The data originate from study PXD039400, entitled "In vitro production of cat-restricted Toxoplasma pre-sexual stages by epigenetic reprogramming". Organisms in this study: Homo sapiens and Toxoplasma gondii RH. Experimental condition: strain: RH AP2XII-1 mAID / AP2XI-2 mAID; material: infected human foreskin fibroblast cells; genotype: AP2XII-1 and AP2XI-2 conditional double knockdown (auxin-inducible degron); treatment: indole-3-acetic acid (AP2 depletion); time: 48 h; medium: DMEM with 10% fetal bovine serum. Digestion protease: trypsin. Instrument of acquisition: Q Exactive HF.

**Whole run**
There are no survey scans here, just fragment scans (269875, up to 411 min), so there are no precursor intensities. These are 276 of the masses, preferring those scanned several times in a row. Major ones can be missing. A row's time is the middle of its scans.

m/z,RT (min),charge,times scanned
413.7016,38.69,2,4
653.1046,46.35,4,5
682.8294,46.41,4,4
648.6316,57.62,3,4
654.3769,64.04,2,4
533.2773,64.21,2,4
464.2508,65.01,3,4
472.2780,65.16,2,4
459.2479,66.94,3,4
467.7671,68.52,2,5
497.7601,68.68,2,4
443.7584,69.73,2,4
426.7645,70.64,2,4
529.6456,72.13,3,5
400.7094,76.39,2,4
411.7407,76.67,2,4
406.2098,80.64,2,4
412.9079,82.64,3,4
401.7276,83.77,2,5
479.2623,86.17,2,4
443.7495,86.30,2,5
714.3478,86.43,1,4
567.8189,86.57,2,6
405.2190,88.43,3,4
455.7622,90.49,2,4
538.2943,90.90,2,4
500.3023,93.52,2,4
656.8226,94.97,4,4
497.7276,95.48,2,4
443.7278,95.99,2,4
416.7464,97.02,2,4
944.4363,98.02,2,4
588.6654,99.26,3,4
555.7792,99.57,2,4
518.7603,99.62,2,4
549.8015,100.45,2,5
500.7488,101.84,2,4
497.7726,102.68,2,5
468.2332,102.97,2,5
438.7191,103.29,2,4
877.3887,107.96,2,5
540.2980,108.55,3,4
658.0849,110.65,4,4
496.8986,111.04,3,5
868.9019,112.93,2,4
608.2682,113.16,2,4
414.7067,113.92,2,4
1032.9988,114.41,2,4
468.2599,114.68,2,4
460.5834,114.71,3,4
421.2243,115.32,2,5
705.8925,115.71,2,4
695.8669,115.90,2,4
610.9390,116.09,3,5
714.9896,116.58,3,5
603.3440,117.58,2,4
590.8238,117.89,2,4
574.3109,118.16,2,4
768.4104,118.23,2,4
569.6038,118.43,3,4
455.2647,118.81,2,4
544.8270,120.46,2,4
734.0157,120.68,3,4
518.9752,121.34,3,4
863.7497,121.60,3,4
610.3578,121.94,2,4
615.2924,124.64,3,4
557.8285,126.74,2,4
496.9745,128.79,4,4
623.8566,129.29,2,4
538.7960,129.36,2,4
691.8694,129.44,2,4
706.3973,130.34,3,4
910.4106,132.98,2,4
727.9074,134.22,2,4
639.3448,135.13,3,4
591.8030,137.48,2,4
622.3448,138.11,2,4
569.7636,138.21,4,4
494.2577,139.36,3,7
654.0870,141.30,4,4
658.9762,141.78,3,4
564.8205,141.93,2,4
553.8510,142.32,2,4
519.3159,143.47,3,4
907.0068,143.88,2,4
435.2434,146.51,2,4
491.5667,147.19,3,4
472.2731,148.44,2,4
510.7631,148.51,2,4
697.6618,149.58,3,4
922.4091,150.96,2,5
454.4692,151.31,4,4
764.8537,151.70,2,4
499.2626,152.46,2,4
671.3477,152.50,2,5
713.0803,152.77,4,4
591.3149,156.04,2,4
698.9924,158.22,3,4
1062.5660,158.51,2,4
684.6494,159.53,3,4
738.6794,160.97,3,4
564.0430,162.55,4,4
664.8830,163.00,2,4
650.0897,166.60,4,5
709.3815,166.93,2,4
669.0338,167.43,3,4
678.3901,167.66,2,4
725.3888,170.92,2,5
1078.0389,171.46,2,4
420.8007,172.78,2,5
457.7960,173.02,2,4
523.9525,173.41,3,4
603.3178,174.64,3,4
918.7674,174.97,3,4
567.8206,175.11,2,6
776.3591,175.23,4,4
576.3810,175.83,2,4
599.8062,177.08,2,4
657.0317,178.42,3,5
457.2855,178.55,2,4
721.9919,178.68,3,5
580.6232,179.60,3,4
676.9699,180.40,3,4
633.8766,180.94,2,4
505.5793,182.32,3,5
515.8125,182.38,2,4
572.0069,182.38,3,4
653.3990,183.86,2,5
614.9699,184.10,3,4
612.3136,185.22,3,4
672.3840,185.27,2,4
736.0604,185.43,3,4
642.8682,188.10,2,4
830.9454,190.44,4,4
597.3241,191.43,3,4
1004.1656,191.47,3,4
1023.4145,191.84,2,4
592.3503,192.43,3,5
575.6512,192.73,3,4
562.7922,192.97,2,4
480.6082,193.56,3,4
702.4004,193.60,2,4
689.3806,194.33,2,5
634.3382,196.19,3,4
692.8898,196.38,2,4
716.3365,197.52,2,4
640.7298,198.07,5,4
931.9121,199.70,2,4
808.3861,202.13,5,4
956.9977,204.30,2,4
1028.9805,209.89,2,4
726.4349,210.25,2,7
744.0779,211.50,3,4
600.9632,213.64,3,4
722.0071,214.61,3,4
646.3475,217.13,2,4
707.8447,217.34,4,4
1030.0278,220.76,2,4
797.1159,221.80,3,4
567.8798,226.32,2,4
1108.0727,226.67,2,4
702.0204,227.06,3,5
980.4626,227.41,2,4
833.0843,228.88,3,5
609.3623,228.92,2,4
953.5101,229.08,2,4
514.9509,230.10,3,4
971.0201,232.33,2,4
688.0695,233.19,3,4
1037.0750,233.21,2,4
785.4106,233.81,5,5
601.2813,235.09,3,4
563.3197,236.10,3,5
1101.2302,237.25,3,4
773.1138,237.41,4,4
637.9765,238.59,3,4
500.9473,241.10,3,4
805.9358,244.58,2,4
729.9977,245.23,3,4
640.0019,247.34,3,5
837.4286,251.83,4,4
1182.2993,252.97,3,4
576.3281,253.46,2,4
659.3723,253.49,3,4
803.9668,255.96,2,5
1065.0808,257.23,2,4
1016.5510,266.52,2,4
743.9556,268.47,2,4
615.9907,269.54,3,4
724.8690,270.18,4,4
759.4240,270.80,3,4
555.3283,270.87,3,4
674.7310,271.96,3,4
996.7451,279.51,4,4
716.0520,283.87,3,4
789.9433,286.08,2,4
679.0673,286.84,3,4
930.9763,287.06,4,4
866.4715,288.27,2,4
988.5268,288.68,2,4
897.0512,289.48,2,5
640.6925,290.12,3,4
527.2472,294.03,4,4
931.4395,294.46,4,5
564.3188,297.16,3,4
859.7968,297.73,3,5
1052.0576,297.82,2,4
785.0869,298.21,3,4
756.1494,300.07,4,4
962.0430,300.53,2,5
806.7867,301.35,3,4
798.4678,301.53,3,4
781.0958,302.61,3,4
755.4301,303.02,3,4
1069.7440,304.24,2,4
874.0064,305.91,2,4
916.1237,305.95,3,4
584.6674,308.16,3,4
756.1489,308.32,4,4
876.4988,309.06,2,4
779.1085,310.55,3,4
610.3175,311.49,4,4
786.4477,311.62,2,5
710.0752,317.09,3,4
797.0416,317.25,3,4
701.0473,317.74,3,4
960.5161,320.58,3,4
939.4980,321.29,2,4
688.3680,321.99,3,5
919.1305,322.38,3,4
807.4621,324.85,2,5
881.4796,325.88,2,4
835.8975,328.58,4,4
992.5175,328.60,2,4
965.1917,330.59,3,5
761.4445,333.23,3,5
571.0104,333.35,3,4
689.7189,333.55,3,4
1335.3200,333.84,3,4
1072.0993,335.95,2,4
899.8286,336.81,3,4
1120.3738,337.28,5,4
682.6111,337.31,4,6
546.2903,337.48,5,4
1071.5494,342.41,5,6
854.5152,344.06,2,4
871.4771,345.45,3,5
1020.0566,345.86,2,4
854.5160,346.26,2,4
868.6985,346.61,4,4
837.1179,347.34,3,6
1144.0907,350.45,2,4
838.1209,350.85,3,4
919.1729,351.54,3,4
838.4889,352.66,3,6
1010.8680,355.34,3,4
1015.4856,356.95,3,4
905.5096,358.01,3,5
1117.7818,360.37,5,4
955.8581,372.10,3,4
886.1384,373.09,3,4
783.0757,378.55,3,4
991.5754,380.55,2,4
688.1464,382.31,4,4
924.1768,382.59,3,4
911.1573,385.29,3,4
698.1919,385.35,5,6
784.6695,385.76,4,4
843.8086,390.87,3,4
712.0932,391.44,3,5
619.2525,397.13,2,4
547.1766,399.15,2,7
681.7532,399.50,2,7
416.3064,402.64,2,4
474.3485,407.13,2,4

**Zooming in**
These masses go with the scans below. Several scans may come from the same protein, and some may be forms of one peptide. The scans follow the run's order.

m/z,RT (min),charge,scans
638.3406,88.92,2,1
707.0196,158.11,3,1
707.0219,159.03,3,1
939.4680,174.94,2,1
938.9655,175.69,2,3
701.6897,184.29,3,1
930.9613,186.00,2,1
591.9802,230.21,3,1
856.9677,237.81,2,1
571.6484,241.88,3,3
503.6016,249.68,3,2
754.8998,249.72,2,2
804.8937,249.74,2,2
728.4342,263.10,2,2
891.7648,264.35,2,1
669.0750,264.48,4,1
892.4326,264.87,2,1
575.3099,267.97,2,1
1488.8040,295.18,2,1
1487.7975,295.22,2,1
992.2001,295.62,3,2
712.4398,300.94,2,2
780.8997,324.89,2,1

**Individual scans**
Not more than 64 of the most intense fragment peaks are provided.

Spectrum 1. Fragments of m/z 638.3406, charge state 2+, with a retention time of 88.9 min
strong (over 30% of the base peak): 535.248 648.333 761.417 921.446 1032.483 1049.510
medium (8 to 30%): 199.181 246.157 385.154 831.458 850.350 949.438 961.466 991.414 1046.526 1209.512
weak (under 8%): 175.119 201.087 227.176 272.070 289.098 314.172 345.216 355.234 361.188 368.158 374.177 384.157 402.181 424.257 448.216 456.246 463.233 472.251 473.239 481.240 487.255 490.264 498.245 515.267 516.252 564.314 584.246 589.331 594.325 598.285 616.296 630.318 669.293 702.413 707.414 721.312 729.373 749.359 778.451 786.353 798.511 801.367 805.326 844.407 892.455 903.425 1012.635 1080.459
Peak annotations: y1 at 175.119; y2 at 246.157; y3 at 361.188; y4 at 448.216; y5 at 535.248; y6 at 648.333; y7 at 761.417; y8 at 921.446; y9 at 1049.510; b2 at 227.176; b3 at 355.234; b4 at 515.267; y6-H2O at 630.318; y9-NH3 at 1032.483; y9-H2O++ at 516.252; a2 at 199.181; int. QC[+57.0215] at 289.098; int. IQC[+57.0215] at 402.181
Match: LIQC[+57.0215]LLSSDAR
ID confidence: secure
Source protein: HEAT repeat-containing protein (BN1205_026320, B6KJ39, Toxoplasma gondii)
Likely interfering peptide: SVEMHHEVMEQAVPGDNVGFNVK (4+), giving y5 at 564.314; b6 at 721.312; b7 at 850.350; y8 at 892.455; y10 at 1046.526; b9 at 1080.459; b10 at 1209.512

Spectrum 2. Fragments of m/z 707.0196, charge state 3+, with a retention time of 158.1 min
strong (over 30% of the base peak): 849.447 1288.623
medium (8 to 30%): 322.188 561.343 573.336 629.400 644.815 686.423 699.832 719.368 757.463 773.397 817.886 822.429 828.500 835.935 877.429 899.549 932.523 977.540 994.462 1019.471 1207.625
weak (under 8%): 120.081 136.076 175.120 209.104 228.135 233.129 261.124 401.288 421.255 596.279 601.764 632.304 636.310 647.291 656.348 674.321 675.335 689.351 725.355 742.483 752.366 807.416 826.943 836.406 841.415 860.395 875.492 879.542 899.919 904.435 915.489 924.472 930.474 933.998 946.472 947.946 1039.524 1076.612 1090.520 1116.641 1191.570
Peak annotations: y1 at 175.120; y3 at 401.288; y5 at 573.336; y6 at 686.423; y7 at 757.463; y8 at 828.500; y9 at 899.549; b5 at 647.291; b11-H2O++ at 601.764
Match: NKM[+15.9949]EQAATDNTAAALGDLLR
ID confidence: probable
Source protein: HEAT repeat-containing protein (BN1205_026320, B6KJ39, Toxoplasma gondii)

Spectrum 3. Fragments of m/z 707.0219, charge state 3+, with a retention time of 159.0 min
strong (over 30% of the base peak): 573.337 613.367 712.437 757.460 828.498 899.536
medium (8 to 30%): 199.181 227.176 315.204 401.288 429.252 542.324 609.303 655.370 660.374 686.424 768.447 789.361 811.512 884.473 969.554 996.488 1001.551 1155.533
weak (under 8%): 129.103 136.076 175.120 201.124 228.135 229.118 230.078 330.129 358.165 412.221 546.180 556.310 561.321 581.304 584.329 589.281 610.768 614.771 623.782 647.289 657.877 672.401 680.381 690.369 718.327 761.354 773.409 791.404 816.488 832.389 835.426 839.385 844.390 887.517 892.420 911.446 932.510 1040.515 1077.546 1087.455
The same precursor as scan 2. Recurring here: that scan's b5, y1, y3, y5, y6, y7, y8 and y9.
Peak annotations: y1 at 175.120; y3 at 401.288; y5 at 573.337; y6 at 686.424; y7 at 757.460; y8 at 828.498; y9 at 899.536; b5 at 647.289; b6 at 718.327; b7 at 789.361; b11++ at 610.768; y5-NH3 at 556.310
Match: NKM[+15.9949]EQAATDNTAAALGDLLR
ID confidence: secure
Source protein: HEAT repeat-containing protein (BN1205_026320, B6KJ39, Toxoplasma gondii)

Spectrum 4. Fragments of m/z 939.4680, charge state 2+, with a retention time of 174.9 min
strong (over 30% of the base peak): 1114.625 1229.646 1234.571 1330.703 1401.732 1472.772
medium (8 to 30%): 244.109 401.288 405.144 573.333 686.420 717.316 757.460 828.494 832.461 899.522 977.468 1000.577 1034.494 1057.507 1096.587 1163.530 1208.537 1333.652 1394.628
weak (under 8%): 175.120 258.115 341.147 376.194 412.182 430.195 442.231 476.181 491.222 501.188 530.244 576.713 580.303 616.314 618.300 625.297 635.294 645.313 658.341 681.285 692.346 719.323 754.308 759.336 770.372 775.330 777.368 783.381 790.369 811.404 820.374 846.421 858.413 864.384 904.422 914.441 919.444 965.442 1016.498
Peak annotations: y1 at 175.120; y3 at 401.288; y5 at 573.333; y6 at 686.420; y7 at 757.460; y8 at 828.494; y9 at 899.522; y10 at 1000.577; y11 at 1114.625; y12 at 1229.646; y13 at 1330.703; y14 at 1401.732; y15 at 1472.772; b3 at 405.144; b4 at 476.181; b3-CH4SO at 341.147; b4-CH4SO at 412.182
Match: M[+15.9949]EQAATDNTAAALGDLLR isolated at M+1
ID confidence: secure
Source protein: HEAT repeat-containing protein (BN1205_026320, B6KJ39, Toxoplasma gondii)

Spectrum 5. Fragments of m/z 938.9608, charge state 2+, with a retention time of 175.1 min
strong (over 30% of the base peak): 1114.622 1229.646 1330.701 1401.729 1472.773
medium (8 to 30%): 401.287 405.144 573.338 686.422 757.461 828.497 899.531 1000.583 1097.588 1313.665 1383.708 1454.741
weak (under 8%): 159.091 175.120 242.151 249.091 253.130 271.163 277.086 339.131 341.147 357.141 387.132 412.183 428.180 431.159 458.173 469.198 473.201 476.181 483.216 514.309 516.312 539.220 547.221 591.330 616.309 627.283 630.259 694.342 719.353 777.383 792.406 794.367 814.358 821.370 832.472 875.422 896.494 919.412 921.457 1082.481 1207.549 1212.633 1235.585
Compared with scan 2, the neutral mass is about 242.13 Da lighter. Recurring here: scan 2's y1, y3, y5, y6, y7, y8 and y9.
Peak annotations: y1 at 175.120; y3 at 401.287; y4 at 516.312; y5 at 573.338; y6 at 686.422; y7 at 757.461; y8 at 828.497; y9 at 899.531; y10 at 1000.583; y11 at 1114.622; y12 at 1229.646; y13 at 1330.701; y14 at 1401.729; y15 at 1472.773; b2 at 277.086; b3 at 405.144; b4 at 476.181; b5 at 547.221; y11-NH3 at 1097.588; y12-NH3 at 1212.633; y13-NH3 at 1313.665; y14-H2O at 1383.708; y16-NH3++ at 792.406; b3-CH4SO at 341.147; b3-H2O at 387.132; b4-CH4SO at 412.183; b4-H2O at 458.173; b6-H2O at 630.259; a2 at 249.091; int. ALG at 242.151
Match: M[+15.9949]EQAATDNTAAALGDLLR
ID confidence: secure
Source protein: HEAT repeat-containing protein (BN1205_026320, B6KJ39, Toxoplasma gondii)

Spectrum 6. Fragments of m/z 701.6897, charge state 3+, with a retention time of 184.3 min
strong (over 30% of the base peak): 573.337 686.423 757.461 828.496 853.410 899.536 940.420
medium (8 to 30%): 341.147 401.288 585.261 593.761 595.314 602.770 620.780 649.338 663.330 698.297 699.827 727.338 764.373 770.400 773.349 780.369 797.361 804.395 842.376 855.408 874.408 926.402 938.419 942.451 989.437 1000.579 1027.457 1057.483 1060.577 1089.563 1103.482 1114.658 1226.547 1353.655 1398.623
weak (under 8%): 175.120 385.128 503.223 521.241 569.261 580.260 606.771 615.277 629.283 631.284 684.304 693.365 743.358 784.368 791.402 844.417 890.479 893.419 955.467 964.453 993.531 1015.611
Compared with scan 2, this peptide measures about 15.99 Da lighter. Shared peaks include that scan's y1, y3, y5, y6, y7, y8 and y9.
Peak annotations: y1 at 175.120; y3 at 401.288; y5 at 573.337; y6 at 686.423; y7 at 757.461; y8 at 828.496; y9 at 899.536; y10 at 1000.579; b4 at 503.223; b5 at 631.284; b8 at 874.408; b9 at 989.437; b10 at 1103.482; b11++ at 602.770; b6-H2O at 684.304; b11-H2O++ at 593.761; b12-H2O++ at 629.283
Match: NKMEQAATDNTAAALGDLLR
ID confidence: secure
Source protein: HEAT repeat-containing protein (BN1205_026320, B6KJ39, Toxoplasma gondii)

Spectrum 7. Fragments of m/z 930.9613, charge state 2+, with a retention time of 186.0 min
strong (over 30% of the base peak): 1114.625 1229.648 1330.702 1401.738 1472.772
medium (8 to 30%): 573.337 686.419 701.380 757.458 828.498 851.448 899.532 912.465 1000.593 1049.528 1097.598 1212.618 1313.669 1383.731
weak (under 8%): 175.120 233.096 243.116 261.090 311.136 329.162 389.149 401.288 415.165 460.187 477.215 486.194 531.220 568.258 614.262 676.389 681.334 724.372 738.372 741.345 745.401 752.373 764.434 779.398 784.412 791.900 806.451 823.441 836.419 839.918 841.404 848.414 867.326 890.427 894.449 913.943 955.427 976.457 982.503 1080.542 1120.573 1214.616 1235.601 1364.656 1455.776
Against scan 5, the neutral mass is about 16.00 Da lighter. Recurring here: that scan's y7, y8, y9, y11, y12, y13, y14 and y15. Shifted by that mass: scan 5's b2 to 261.090, b3 to 389.149, b4 to 460.187, b5 to 531.220.
Peak annotations: y1 at 175.120; y3 at 401.288; y5 at 573.337; y6 at 686.419; y7 at 757.458; y8 at 828.498; y9 at 899.532; y11 at 1114.625; y12 at 1229.648; y13 at 1330.702; y14 at 1401.738; y15 at 1472.772; b2 at 261.090; b3 at 389.149; b4 at 460.187; b5 at 531.220; y11-NH3 at 1097.598; y12-NH3 at 1212.618; y13-NH3 at 1313.669; y14-H2O at 1383.731; b6-H2O at 614.262; a2 at 233.096
Match: MEQAATDNTAAALGDLLR
ID confidence: secure
Source protein: HEAT repeat-containing protein (BN1205_026320, B6KJ39, Toxoplasma gondii)

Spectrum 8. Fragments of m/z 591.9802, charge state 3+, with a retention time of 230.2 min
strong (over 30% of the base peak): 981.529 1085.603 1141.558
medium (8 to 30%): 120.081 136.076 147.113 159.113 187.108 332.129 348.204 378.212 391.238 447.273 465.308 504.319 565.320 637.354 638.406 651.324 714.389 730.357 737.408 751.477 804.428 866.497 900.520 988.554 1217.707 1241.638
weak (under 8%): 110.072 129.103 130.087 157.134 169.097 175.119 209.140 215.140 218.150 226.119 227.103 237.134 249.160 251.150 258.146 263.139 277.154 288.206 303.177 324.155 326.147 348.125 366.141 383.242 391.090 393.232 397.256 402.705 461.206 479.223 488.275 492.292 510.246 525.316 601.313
Peak annotations: y1 at 147.113; y3 at 397.256; y4 at 525.316; y5 at 638.406; y6 at 751.477; y7 at 866.497; y8 at 981.529; y9 at 1141.558; b2 at 187.108; b3 at 258.146; y1-H2O at 129.103; y1-NH3 at 130.087; b2-H2O at 169.097; a2 at 159.113; int. C[+57.0215]DD at 391.090; int. ILQH at 492.292; immonium H at 110.072; immonium Y at 136.076
Match: SVALYVC[+57.0215]DDILQHLK
ID confidence: secure
Source protein: HEAT repeat-containing protein (BN1205_026320, B6KJ39, Toxoplasma gondii)

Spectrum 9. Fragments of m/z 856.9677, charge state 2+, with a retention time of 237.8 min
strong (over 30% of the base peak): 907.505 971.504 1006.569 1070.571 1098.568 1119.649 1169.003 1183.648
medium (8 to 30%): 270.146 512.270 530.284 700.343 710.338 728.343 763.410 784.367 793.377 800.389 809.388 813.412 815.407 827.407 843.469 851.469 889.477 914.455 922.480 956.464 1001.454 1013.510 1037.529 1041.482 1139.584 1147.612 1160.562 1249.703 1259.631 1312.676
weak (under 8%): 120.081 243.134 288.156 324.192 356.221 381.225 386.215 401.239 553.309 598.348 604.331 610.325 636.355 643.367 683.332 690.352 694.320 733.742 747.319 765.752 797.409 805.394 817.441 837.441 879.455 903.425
Peak annotations: y3 at 381.225; y5 at 553.309; y6 at 700.343; y9 at 971.504; y10 at 1070.571; y11 at 1183.648; y12 at 1312.676; b3 at 288.156; b4 at 401.239; b5 at 530.284; b6 at 643.367; y9-CH4SO at 907.505; y10-CH4SO at 1006.569; y11-CH4SO at 1119.649; b3-H2O at 270.146; b5-H2O at 512.270; int. LLE at 356.221
Match: SSLLEIVGTLM[+15.9949]ATHPK
ID confidence: secure
Source protein: HEAT repeat-containing protein (BN1205_026320, B6KJ39, Toxoplasma gondii)

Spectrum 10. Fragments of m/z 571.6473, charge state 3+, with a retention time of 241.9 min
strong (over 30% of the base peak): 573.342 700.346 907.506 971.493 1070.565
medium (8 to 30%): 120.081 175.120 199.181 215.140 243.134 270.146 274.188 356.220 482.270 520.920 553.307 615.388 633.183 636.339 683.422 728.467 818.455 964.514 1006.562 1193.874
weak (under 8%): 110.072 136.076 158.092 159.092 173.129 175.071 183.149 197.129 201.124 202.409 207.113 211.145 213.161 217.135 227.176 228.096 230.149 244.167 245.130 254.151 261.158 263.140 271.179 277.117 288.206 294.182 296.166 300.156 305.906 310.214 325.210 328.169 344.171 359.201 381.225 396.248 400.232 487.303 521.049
Same neutral mass as scan 9, in a different charge state, but 4 min later. The peaks in common include scan 9's y3, y5, y6, y9 and y10.
Peak annotations: y2 at 244.167; y3 at 381.225; y4 at 482.270; y5 at 553.307; y6 at 700.346; y9 at 971.493; y10 at 1070.565; b2 at 175.071; y10-CH4SO at 1006.562; b3-H2O at 270.146; int. LLE at 356.220; immonium H at 110.072
Match: SSLLEIVGTLM[+15.9949]ATHPK
ID confidence: secure
Source protein: HEAT repeat-containing protein (BN1205_026320, B6KJ39, Toxoplasma gondii)

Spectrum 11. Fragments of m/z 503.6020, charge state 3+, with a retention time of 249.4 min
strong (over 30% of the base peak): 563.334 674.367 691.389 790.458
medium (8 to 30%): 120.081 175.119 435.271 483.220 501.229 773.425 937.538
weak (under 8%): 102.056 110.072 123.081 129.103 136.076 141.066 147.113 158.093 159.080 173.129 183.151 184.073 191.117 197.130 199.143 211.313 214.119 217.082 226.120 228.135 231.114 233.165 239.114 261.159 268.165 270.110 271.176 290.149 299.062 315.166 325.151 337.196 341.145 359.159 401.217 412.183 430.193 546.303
Peak annotations: y1 at 175.119; y3 at 435.271; y4 at 563.334; y5 at 691.389; y6 at 790.458; y7 at 937.538; b4 at 359.159; b5 at 430.193; b6 at 501.229; y1-NH3 at 158.093; y2-NH3 at 271.176; y4-NH3 at 546.303; y5-NH3 at 674.367; y6-NH3 at 773.425; b2-H2O at 141.066; b3-H2O at 270.110; b4-H2O at 341.145; b5-H2O at 412.183; b6-H2O at 483.220; int. AAA at 214.119; int. SE at 217.082; int. VQ at 228.135; int. FL-CO at 233.165; int. FL at 261.159; int. AAF at 290.149; immonium E at 102.056; immonium F at 120.081
Match: ASEAAAAFVQQFLR
ID confidence: secure
Source protein: HEAT repeat-containing protein (BN1205_026320, B6KJ39, Toxoplasma gondii)

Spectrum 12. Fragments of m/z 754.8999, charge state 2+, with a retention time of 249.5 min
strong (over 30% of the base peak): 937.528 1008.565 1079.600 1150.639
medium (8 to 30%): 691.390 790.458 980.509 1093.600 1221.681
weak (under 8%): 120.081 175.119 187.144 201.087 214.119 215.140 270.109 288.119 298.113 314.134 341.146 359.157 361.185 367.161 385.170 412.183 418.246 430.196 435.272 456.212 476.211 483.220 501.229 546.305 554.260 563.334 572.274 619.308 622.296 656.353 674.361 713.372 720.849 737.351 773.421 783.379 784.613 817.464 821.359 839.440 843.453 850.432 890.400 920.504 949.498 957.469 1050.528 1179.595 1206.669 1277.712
The same neutral mass as scan 11, in a different charge state and at about the same time. The peaks in common include scan 11's b5, b6, y1, y3, y4, y5, y6 and y7.
Peak annotations: y1 at 175.119; y3 at 435.272; y4 at 563.334; y5 at 691.390; y6 at 790.458; y7 at 937.528; y8 at 1008.565; y9 at 1079.600; y10 at 1150.639; y11 at 1221.681; b3 at 288.119; b4 at 359.157; b5 at 430.196; b6 at 501.229; b7 at 572.274; y3-NH3 at 418.246; y4-NH3 at 546.305; y5-NH3 at 674.361; y7-NH3 at 920.504; b3-H2O at 270.109; b4-H2O at 341.146; b5-H2O at 412.183; b6-H2O at 483.220; b7-H2O at 554.260; int. EA at 201.087; int. AAA at 214.119; int. AAAF at 361.185; immonium F at 120.081
Match: ASEAAAAFVQQFLR
ID confidence: secure
Source protein: HEAT repeat-containing protein (BN1205_026320, B6KJ39, Toxoplasma gondii)

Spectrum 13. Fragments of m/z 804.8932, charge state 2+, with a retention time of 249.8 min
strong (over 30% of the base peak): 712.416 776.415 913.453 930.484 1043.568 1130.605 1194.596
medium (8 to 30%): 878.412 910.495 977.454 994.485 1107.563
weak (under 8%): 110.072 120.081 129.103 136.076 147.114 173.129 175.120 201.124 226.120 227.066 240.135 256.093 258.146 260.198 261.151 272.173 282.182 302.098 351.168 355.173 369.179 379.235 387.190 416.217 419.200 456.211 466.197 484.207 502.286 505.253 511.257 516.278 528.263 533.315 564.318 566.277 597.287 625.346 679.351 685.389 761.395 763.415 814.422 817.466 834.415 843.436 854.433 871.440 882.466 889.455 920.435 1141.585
Peak annotations: y1 at 175.120; y2 at 272.173; y4 at 566.277; y5 at 679.351; y6 at 776.415; y7 at 994.485; y8 at 1107.563; y9 at 1194.596; b3 at 302.098; y6-CH4SO at 712.416; y7-CH4SO at 930.484; y7-NH3 at 977.454; y8-CH4SO at 1043.568; y9-CH4SO at 1130.605; b2-H2O at 227.066; b5-H2O at 484.207; b6-H2O at 597.287; int. GLS-H2O at 240.135; int. GLS at 258.146; immonium F at 120.081
Match: EDGLSLW[+31.9898]PLFM[+15.9949]PR
ID confidence: probable
Source protein: HEAT repeat-containing protein (BN1205_026320, B6KJ39, Toxoplasma gondii)

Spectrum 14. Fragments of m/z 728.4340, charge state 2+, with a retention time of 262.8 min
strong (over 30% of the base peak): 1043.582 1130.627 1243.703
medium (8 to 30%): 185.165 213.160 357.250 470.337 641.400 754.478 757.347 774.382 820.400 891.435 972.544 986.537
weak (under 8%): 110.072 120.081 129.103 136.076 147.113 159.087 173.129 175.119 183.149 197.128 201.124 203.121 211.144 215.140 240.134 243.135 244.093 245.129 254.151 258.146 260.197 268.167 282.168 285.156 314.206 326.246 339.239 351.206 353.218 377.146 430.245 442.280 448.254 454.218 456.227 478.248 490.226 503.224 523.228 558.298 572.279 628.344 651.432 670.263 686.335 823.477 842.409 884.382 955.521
Peak annotations: y1 at 147.113; y2 at 260.197; y3 at 357.250; y4 at 470.337; y6 at 641.400; y7 at 754.478; y8 at 972.544; y9 at 1043.582; y10 at 1130.627; y11 at 1243.703; b2 at 213.160; b3 at 326.246; b9 at 986.537; y1-H2O at 129.103; y3-H2O at 339.239; y8-NH3 at 955.521; a2 at 185.165; int. LS-CO at 173.129; int. LP-CO at 183.149; int. LS at 201.124; int. LP at 211.144; int. LGN at 285.156; int. LLS at 314.206; int. SAW[+31.9898] at 377.146; int. W[+31.9898]LGN at 503.224
Match: VLLSAW[+31.9898]LGNLPLK
ID confidence: probable
Source protein: HEAT repeat-containing protein (BN1205_026320, B6KJ39, Toxoplasma gondii)

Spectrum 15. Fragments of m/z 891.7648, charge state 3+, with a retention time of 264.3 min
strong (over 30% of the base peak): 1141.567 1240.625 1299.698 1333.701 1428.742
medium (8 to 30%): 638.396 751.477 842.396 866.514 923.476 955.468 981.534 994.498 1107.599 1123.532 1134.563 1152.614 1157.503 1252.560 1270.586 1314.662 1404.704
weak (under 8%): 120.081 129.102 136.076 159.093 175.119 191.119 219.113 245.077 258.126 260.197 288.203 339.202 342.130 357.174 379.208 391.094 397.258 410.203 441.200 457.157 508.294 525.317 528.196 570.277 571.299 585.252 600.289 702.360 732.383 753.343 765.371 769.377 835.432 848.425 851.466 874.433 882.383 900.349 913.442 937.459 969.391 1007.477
Compared with scan 8, this peptide measures about 899.35 Da heavier. Shared peaks include scan 8's y3, y4, y5, y6, y7, y8 and y9. Shifted by that mass: scan 8's b3 to 1157.503 (b11 here).
Peak annotations: y2 at 260.197; y3 at 397.258; y4 at 525.317; y5 at 638.396; y6 at 751.477; y7 at 866.514; y8 at 981.534; y9 at 1141.567; y10 at 1240.625; y11++ at 702.360; b2 at 245.077; b5 at 528.196; b8 at 900.349; b11 at 1157.503; b12 at 1270.586; y1-H2O at 129.102; y4-NH3 at 508.294; y14-NH3++ at 835.432; b9-H2O at 969.391; b12-H2O at 1252.560; int. PDE at 342.130; int. LQH at 379.208; int. C[+57.0215]DD at 391.094; int. PDED at 457.157; int. PDEDK at 585.252; immonium Y at 136.076
Match: EDAPDEDKSVALYVC[+57.0215]DDILQHLK
ID confidence: secure
Source protein: HEAT repeat-containing protein (BN1205_026320, B6KJ39, Toxoplasma gondii)

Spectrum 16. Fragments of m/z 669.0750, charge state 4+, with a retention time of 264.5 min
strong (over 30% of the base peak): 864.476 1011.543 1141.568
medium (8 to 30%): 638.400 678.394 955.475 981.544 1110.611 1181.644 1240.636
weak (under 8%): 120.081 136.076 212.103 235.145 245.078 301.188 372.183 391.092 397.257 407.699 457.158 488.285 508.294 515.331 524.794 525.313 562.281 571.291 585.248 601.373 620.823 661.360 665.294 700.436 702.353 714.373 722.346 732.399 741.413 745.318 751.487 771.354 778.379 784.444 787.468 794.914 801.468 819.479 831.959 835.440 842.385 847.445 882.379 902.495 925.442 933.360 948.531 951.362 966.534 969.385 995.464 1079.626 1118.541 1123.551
Same neutral mass as scan 15, at another charge and at about the same time. Recurring here: that scan's y3, y4, y5, y6, y8, y9, y10 and y11++.
Peak annotations: y3 at 397.257; y4 at 525.313; y5 at 638.400; y6 at 751.487; y8 at 981.544; y9 at 1141.568; y9++ at 571.291; y10 at 1240.636; y10++ at 620.823; y11++ at 702.353; b2 at 245.078; y4-NH3 at 508.294; y9-H2O at 1123.551; y9-H2O++ at 562.281; y14-NH3++ at 835.440; b9-H2O at 969.385; int. C[+57.0215]DD at 391.092; int. PDED at 457.158; immonium Y at 136.076
Match: EDAPDEDKSVALYVC[+57.0215]DDILQHLK
ID confidence: probable
Source protein: HEAT repeat-containing protein (BN1205_026320, B6KJ39, Toxoplasma gondii)

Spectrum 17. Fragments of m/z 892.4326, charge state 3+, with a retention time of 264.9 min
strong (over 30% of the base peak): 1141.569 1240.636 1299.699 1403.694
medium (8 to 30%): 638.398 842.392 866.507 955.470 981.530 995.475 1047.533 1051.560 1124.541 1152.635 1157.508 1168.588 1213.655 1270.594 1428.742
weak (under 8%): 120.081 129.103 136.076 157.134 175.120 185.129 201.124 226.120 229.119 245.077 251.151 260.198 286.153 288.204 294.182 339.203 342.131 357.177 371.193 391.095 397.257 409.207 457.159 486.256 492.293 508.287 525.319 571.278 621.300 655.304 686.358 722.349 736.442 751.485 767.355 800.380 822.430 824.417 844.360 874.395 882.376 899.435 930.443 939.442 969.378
Peak annotations: y2 at 260.198; y3 at 397.257; y4 at 525.319; y5 at 638.398; y6 at 751.485; y7 at 866.507; y8 at 981.530; y9 at 1141.569; y9++ at 571.278; y10 at 1240.636; y11 at 1403.694; b2 at 245.077; b11 at 1157.508; b12 at 1270.594; y1-H2O at 129.103; y4-NH3 at 508.287; y9-NH3 at 1124.541; b9-H2O at 969.378; int. AL-CO at 157.134; int. AL at 185.129; int. DI-CO at 201.124; int. DI at 229.119; int. HL at 251.151; int. PDE at 342.131; int. C[+57.0215]DD at 391.095; int. PDED at 457.159; int. ILQH at 492.293; immonium Y at 136.076
Match: EDAPDEDKSVALYVC[+57.0215]DDILQHLK isolated at M+2
ID confidence: secure
Source protein: HEAT repeat-containing protein (BN1205_026320, B6KJ39, Toxoplasma gondii)

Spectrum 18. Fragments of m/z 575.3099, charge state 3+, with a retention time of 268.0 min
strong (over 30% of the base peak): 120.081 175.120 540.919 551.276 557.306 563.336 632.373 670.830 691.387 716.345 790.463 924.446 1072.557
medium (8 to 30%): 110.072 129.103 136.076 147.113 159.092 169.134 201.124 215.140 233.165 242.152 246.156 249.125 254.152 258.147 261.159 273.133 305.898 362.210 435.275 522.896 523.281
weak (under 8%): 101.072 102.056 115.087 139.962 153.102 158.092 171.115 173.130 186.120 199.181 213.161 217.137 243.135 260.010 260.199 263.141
Relative to scan 12, this peptide measures about 215.12 Da heavier. The peaks in common include that scan's y1, y3, y4, y5 and y6.
Peak annotations: y1 at 175.120; y3 at 435.275; y4 at 563.336; y5 at 691.387; y6 at 790.463; y1-NH3 at 158.092; immonium Q at 101.072; immonium E at 102.056; immonium F at 120.081
Match: SKASEAAAAFVQQFLR
ID confidence: favoured
Source protein: HEAT repeat-containing protein (BN1205_026320, B6KJ39, Toxoplasma gondii), if the peptide is right

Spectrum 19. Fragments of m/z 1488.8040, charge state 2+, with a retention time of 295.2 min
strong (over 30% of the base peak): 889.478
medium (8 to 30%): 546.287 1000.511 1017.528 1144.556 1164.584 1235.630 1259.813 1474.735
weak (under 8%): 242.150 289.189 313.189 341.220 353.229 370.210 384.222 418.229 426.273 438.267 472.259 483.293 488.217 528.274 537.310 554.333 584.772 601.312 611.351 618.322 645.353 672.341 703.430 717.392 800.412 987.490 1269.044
Peak annotations: y3 at 289.189; y4 at 418.229; y5 at 546.287; y6 at 645.353; y8 at 889.478; y9 at 1017.528; y10 at 1164.584; y11 at 1235.630; b3 at 341.220; b5 at 483.293; b6 at 554.333; b7 at 717.392; y5-H2O at 528.274; y9-NH3 at 1000.511; y13-NH3 at 1474.735; b6-NH3 at 537.310; int. LQ at 242.150; int. LQA at 313.189; int. LQQ at 370.210; int. LQAA at 384.222; int. ALLQ at 426.273
Match: VLQAAAYGVQQGALLQQAFQPFVQEAAK isolated at M+2
ID confidence: probable
Source protein: HEAT repeat-containing protein (BN1205_026320, B6KJ39, Toxoplasma gondii)

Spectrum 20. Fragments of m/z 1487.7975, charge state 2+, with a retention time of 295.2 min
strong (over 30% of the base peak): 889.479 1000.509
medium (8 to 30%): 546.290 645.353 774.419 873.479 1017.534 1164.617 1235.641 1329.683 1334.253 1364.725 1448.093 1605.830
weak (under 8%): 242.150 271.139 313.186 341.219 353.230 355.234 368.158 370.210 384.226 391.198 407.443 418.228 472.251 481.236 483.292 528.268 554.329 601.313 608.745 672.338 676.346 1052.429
Peak annotations: y4 at 418.228; y5 at 546.290; y6 at 645.353; y8 at 889.479; y9 at 1017.534; y10 at 1164.617; y11 at 1235.641; b3 at 341.219; b5 at 483.292; b6 at 554.329; b8 at 774.419; b9 at 873.479; y5-H2O at 528.268; y9-NH3 at 1000.509; int. LQ at 242.150; int. QAA at 271.139; int. LQA at 313.186; int. LLQ at 355.234; int. LQQ at 370.210; int. LQAA at 384.226; int. AYGV at 391.198; int. PFVQEA at 672.338
Match: VLQAAAYGVQQGALLQQAFQPFVQEAAK
ID confidence: probable
Source protein: HEAT repeat-containing protein (BN1205_026320, B6KJ39, Toxoplasma gondii)

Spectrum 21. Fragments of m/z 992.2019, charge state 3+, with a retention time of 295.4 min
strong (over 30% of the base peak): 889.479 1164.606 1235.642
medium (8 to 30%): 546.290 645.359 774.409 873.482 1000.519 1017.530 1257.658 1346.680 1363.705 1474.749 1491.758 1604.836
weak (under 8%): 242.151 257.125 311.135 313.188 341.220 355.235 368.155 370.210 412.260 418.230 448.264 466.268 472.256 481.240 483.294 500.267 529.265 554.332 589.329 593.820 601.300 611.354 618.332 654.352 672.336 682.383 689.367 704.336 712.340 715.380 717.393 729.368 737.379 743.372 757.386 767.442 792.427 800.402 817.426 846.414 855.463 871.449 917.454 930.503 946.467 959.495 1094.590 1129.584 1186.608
The same neutral mass as scan 20, in a different charge state and at about the same time. The peaks in common include that scan's b9, y4, y5, y6, y8, y9, y10 and y11.
Peak annotations: y4 at 418.230; y5 at 546.290; y6 at 645.359; y7 at 792.427; y8 at 889.479; y9 at 1017.530; y10 at 1164.606; y11 at 1235.642; y11++ at 618.332; y12 at 1363.705; y13 at 1491.758; y14 at 1604.836; b3 at 341.220; b4 at 412.260; b5 at 483.294; b6 at 554.332; b7 at 717.393; b8 at 774.409; b9 at 873.482; b11 at 1129.584; b12 at 1186.608; b13 at 1257.658; y5-NH3 at 529.265; y9-NH3 at 1000.519; y9-H2O++ at 500.267; y12-NH3 at 1346.680; y13-NH3 at 1474.749; y13-H2O++ at 737.379; b5-NH3 at 466.268; b8-NH3 at 757.386; b9-H2O at 855.463; int. LQ at 242.151; int. QQ at 257.125; int. LQA at 313.188; int. LLQ at 355.235; int. LQQ at 370.210; int. QPFV at 472.256; int. PFVQE at 601.300; int. PFVQEA at 672.336
Match: VLQAAAYGVQQGALLQQAFQPFVQEAAK
ID confidence: secure
Source protein: HEAT repeat-containing protein (BN1205_026320, B6KJ39, Toxoplasma gondii)

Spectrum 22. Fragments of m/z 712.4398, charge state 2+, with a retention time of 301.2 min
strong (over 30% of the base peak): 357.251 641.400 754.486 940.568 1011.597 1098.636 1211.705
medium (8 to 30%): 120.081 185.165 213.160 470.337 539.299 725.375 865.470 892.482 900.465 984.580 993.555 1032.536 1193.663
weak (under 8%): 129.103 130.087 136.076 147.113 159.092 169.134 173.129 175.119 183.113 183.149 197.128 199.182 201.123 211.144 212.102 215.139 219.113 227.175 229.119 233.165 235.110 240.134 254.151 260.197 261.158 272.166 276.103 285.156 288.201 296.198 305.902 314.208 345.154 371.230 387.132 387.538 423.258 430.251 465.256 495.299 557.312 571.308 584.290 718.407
Relative to scan 14, this peptide measures about 31.99 Da lighter. The peaks in common include that scan's b2, y1, y2, y3, y4, y6 and y7. Shifted by that mass: scan 14's y8 to 940.568, y9 to 1011.597, y10 to 1098.636, y11 to 1211.705.
Peak annotations: y1 at 147.113; y2 at 260.197; y3 at 357.251; y4 at 470.337; y6 at 641.400; y7 at 754.486; y8 at 940.568; y9 at 1011.597; y10 at 1098.636; y11 at 1211.705; b2 at 213.160; y1-H2O at 129.103; y1-NH3 at 130.087; a2 at 185.165; int. LS-CO at 173.129; int. LS-H2O at 183.113; int. LP-CO at 183.149; int. LL-CO at 199.182; int. LS at 201.123; int. LP at 211.144; int. LL at 227.175; int. LGN at 285.156; int. LLS-H2O at 296.198; int. LLS at 314.208; int. SAW at 345.154; immonium W at 159.092
Match: VLLSAWLGNLPLK
ID confidence: secure
Source protein: HEAT repeat-containing protein (BN1205_026320, B6KJ39, Toxoplasma gondii)

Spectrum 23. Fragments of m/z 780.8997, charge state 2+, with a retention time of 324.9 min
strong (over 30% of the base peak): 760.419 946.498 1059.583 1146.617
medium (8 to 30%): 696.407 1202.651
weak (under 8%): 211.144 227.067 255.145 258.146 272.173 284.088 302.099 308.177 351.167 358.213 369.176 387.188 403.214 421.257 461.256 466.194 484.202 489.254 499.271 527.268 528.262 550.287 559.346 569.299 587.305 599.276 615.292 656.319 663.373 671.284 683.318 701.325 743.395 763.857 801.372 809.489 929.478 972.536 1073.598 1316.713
Relative to scan 13, the neutral mass is about 47.99 Da lighter. The peaks in common include scan 13's b3 and y2. Shifted by that mass: scan 13's y7 to 946.498, y8 to 1059.583, y9 to 1146.617.
Peak annotations: y2 at 272.173; y3 at 403.214; y4 at 550.287; y5 at 663.373; y6 at 760.419; y7 at 946.498; y8 at 1059.583; y9 at 1146.617; y11 at 1316.713; b3 at 302.099; b6 at 615.292; b7 at 801.372; y2-NH3 at 255.145; y6-NH3 at 743.395; y7-NH3 at 929.478; b2-H2O at 227.067; b3-H2O at 284.088; b5-H2O at 484.202; a6 at 587.305; int. GLS at 258.146; int. PLF at 358.213; int. PLFM at 489.254
Match: EDGLSLWPLFMPR
ID confidence: secure
Source protein: HEAT repeat-containing protein (BN1205_026320, B6KJ39, Toxoplasma gondii)
Likely interfering peptide: LPAMGGIPHDTYGMTTASIETYIHGILEK (4+), giving b2 at 211.144; b6 at 527.268; y5 at 559.346; y6 at 696.407; y7 at 809.489; y9 at 1073.598; y10 at 1202.651

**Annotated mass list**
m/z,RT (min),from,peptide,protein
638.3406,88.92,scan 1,LIQC[+57.0215]LLSSDAR,HEAT repeat-containing protein (B6KJ39)
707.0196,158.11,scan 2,NKM[+15.9949]EQAATDNTAAALGDLLR,HEAT repeat-containing protein (B6KJ39)
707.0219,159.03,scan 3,NKM[+15.9949]EQAATDNTAAALGDLLR,HEAT repeat-containing protein (B6KJ39)
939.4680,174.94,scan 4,M[+15.9949]EQAATDNTAAALGDLLR isolated at M+1,HEAT repeat-containing protein (B6KJ39)
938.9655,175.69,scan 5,M[+15.9949]EQAATDNTAAALGDLLR,HEAT repeat-containing protein (B6KJ39)
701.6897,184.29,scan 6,NKMEQAATDNTAAALGDLLR,HEAT repeat-containing protein (B6KJ39)
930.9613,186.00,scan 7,MEQAATDNTAAALGDLLR,HEAT repeat-containing protein (B6KJ39)
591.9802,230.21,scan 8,SVALYVC[+57.0215]DDILQHLK,HEAT repeat-containing protein (B6KJ39)
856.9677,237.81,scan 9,SSLLEIVGTLM[+15.9949]ATHPK,HEAT repeat-containing protein (B6KJ39)
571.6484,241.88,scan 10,SSLLEIVGTLM[+15.9949]ATHPK,HEAT repeat-containing protein (B6KJ39)
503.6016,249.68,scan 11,ASEAAAAFVQQFLR,HEAT repeat-containing protein (B6KJ39)
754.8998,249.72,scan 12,ASEAAAAFVQQFLR,HEAT repeat-containing protein (B6KJ39)
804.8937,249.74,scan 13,EDGLSLW[+31.9898]PLFM[+15.9949]PR,HEAT repeat-containing protein (B6KJ39)
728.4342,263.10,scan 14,VLLSAW[+31.9898]LGNLPLK,HEAT repeat-containing protein (B6KJ39)
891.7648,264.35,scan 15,EDAPDEDKSVALYVC[+57.0215]DDILQHLK,HEAT repeat-containing protein (B6KJ39)
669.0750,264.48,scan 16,EDAPDEDKSVALYVC[+57.0215]DDILQHLK,HEAT repeat-containing protein (B6KJ39)
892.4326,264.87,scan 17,EDAPDEDKSVALYVC[+57.0215]DDILQHLK isolated at M+2,HEAT repeat-containing protein (B6KJ39)
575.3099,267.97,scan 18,SKASEAAAAFVQQFLR (uncertain),"HEAT repeat-containing protein (B6KJ39), if the peptide is right"
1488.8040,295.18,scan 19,VLQAAAYGVQQGALLQQAFQPFVQEAAK isolated at M+2,HEAT repeat-containing protein (B6KJ39)
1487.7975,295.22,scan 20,VLQAAAYGVQQGALLQQAFQPFVQEAAK,HEAT repeat-containing protein (B6KJ39)
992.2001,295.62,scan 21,VLQAAAYGVQQGALLQQAFQPFVQEAAK,HEAT repeat-containing protein (B6KJ39)
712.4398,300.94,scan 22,VLLSAWLGNLPLK,HEAT repeat-containing protein (B6KJ39)
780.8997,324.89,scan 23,EDGLSLWPLFMPR,HEAT repeat-containing protein (B6KJ39)

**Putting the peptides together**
- Scans 1, 2, 3, 4, 5, 6, 7, 8, 9, 10, 11, 12, 13, 14, 15, 16, 17, 19, 20, 21, 22 and 23: 10 peptides of HEAT repeat-containing protein (BN1205_026320, B6KJ39, Toxoplasma gondii). These scans cover residues 978-993, 1000-1088, 1102-1121 and 1134-1146 of its 1238 residues. Scan 18 may belong here too.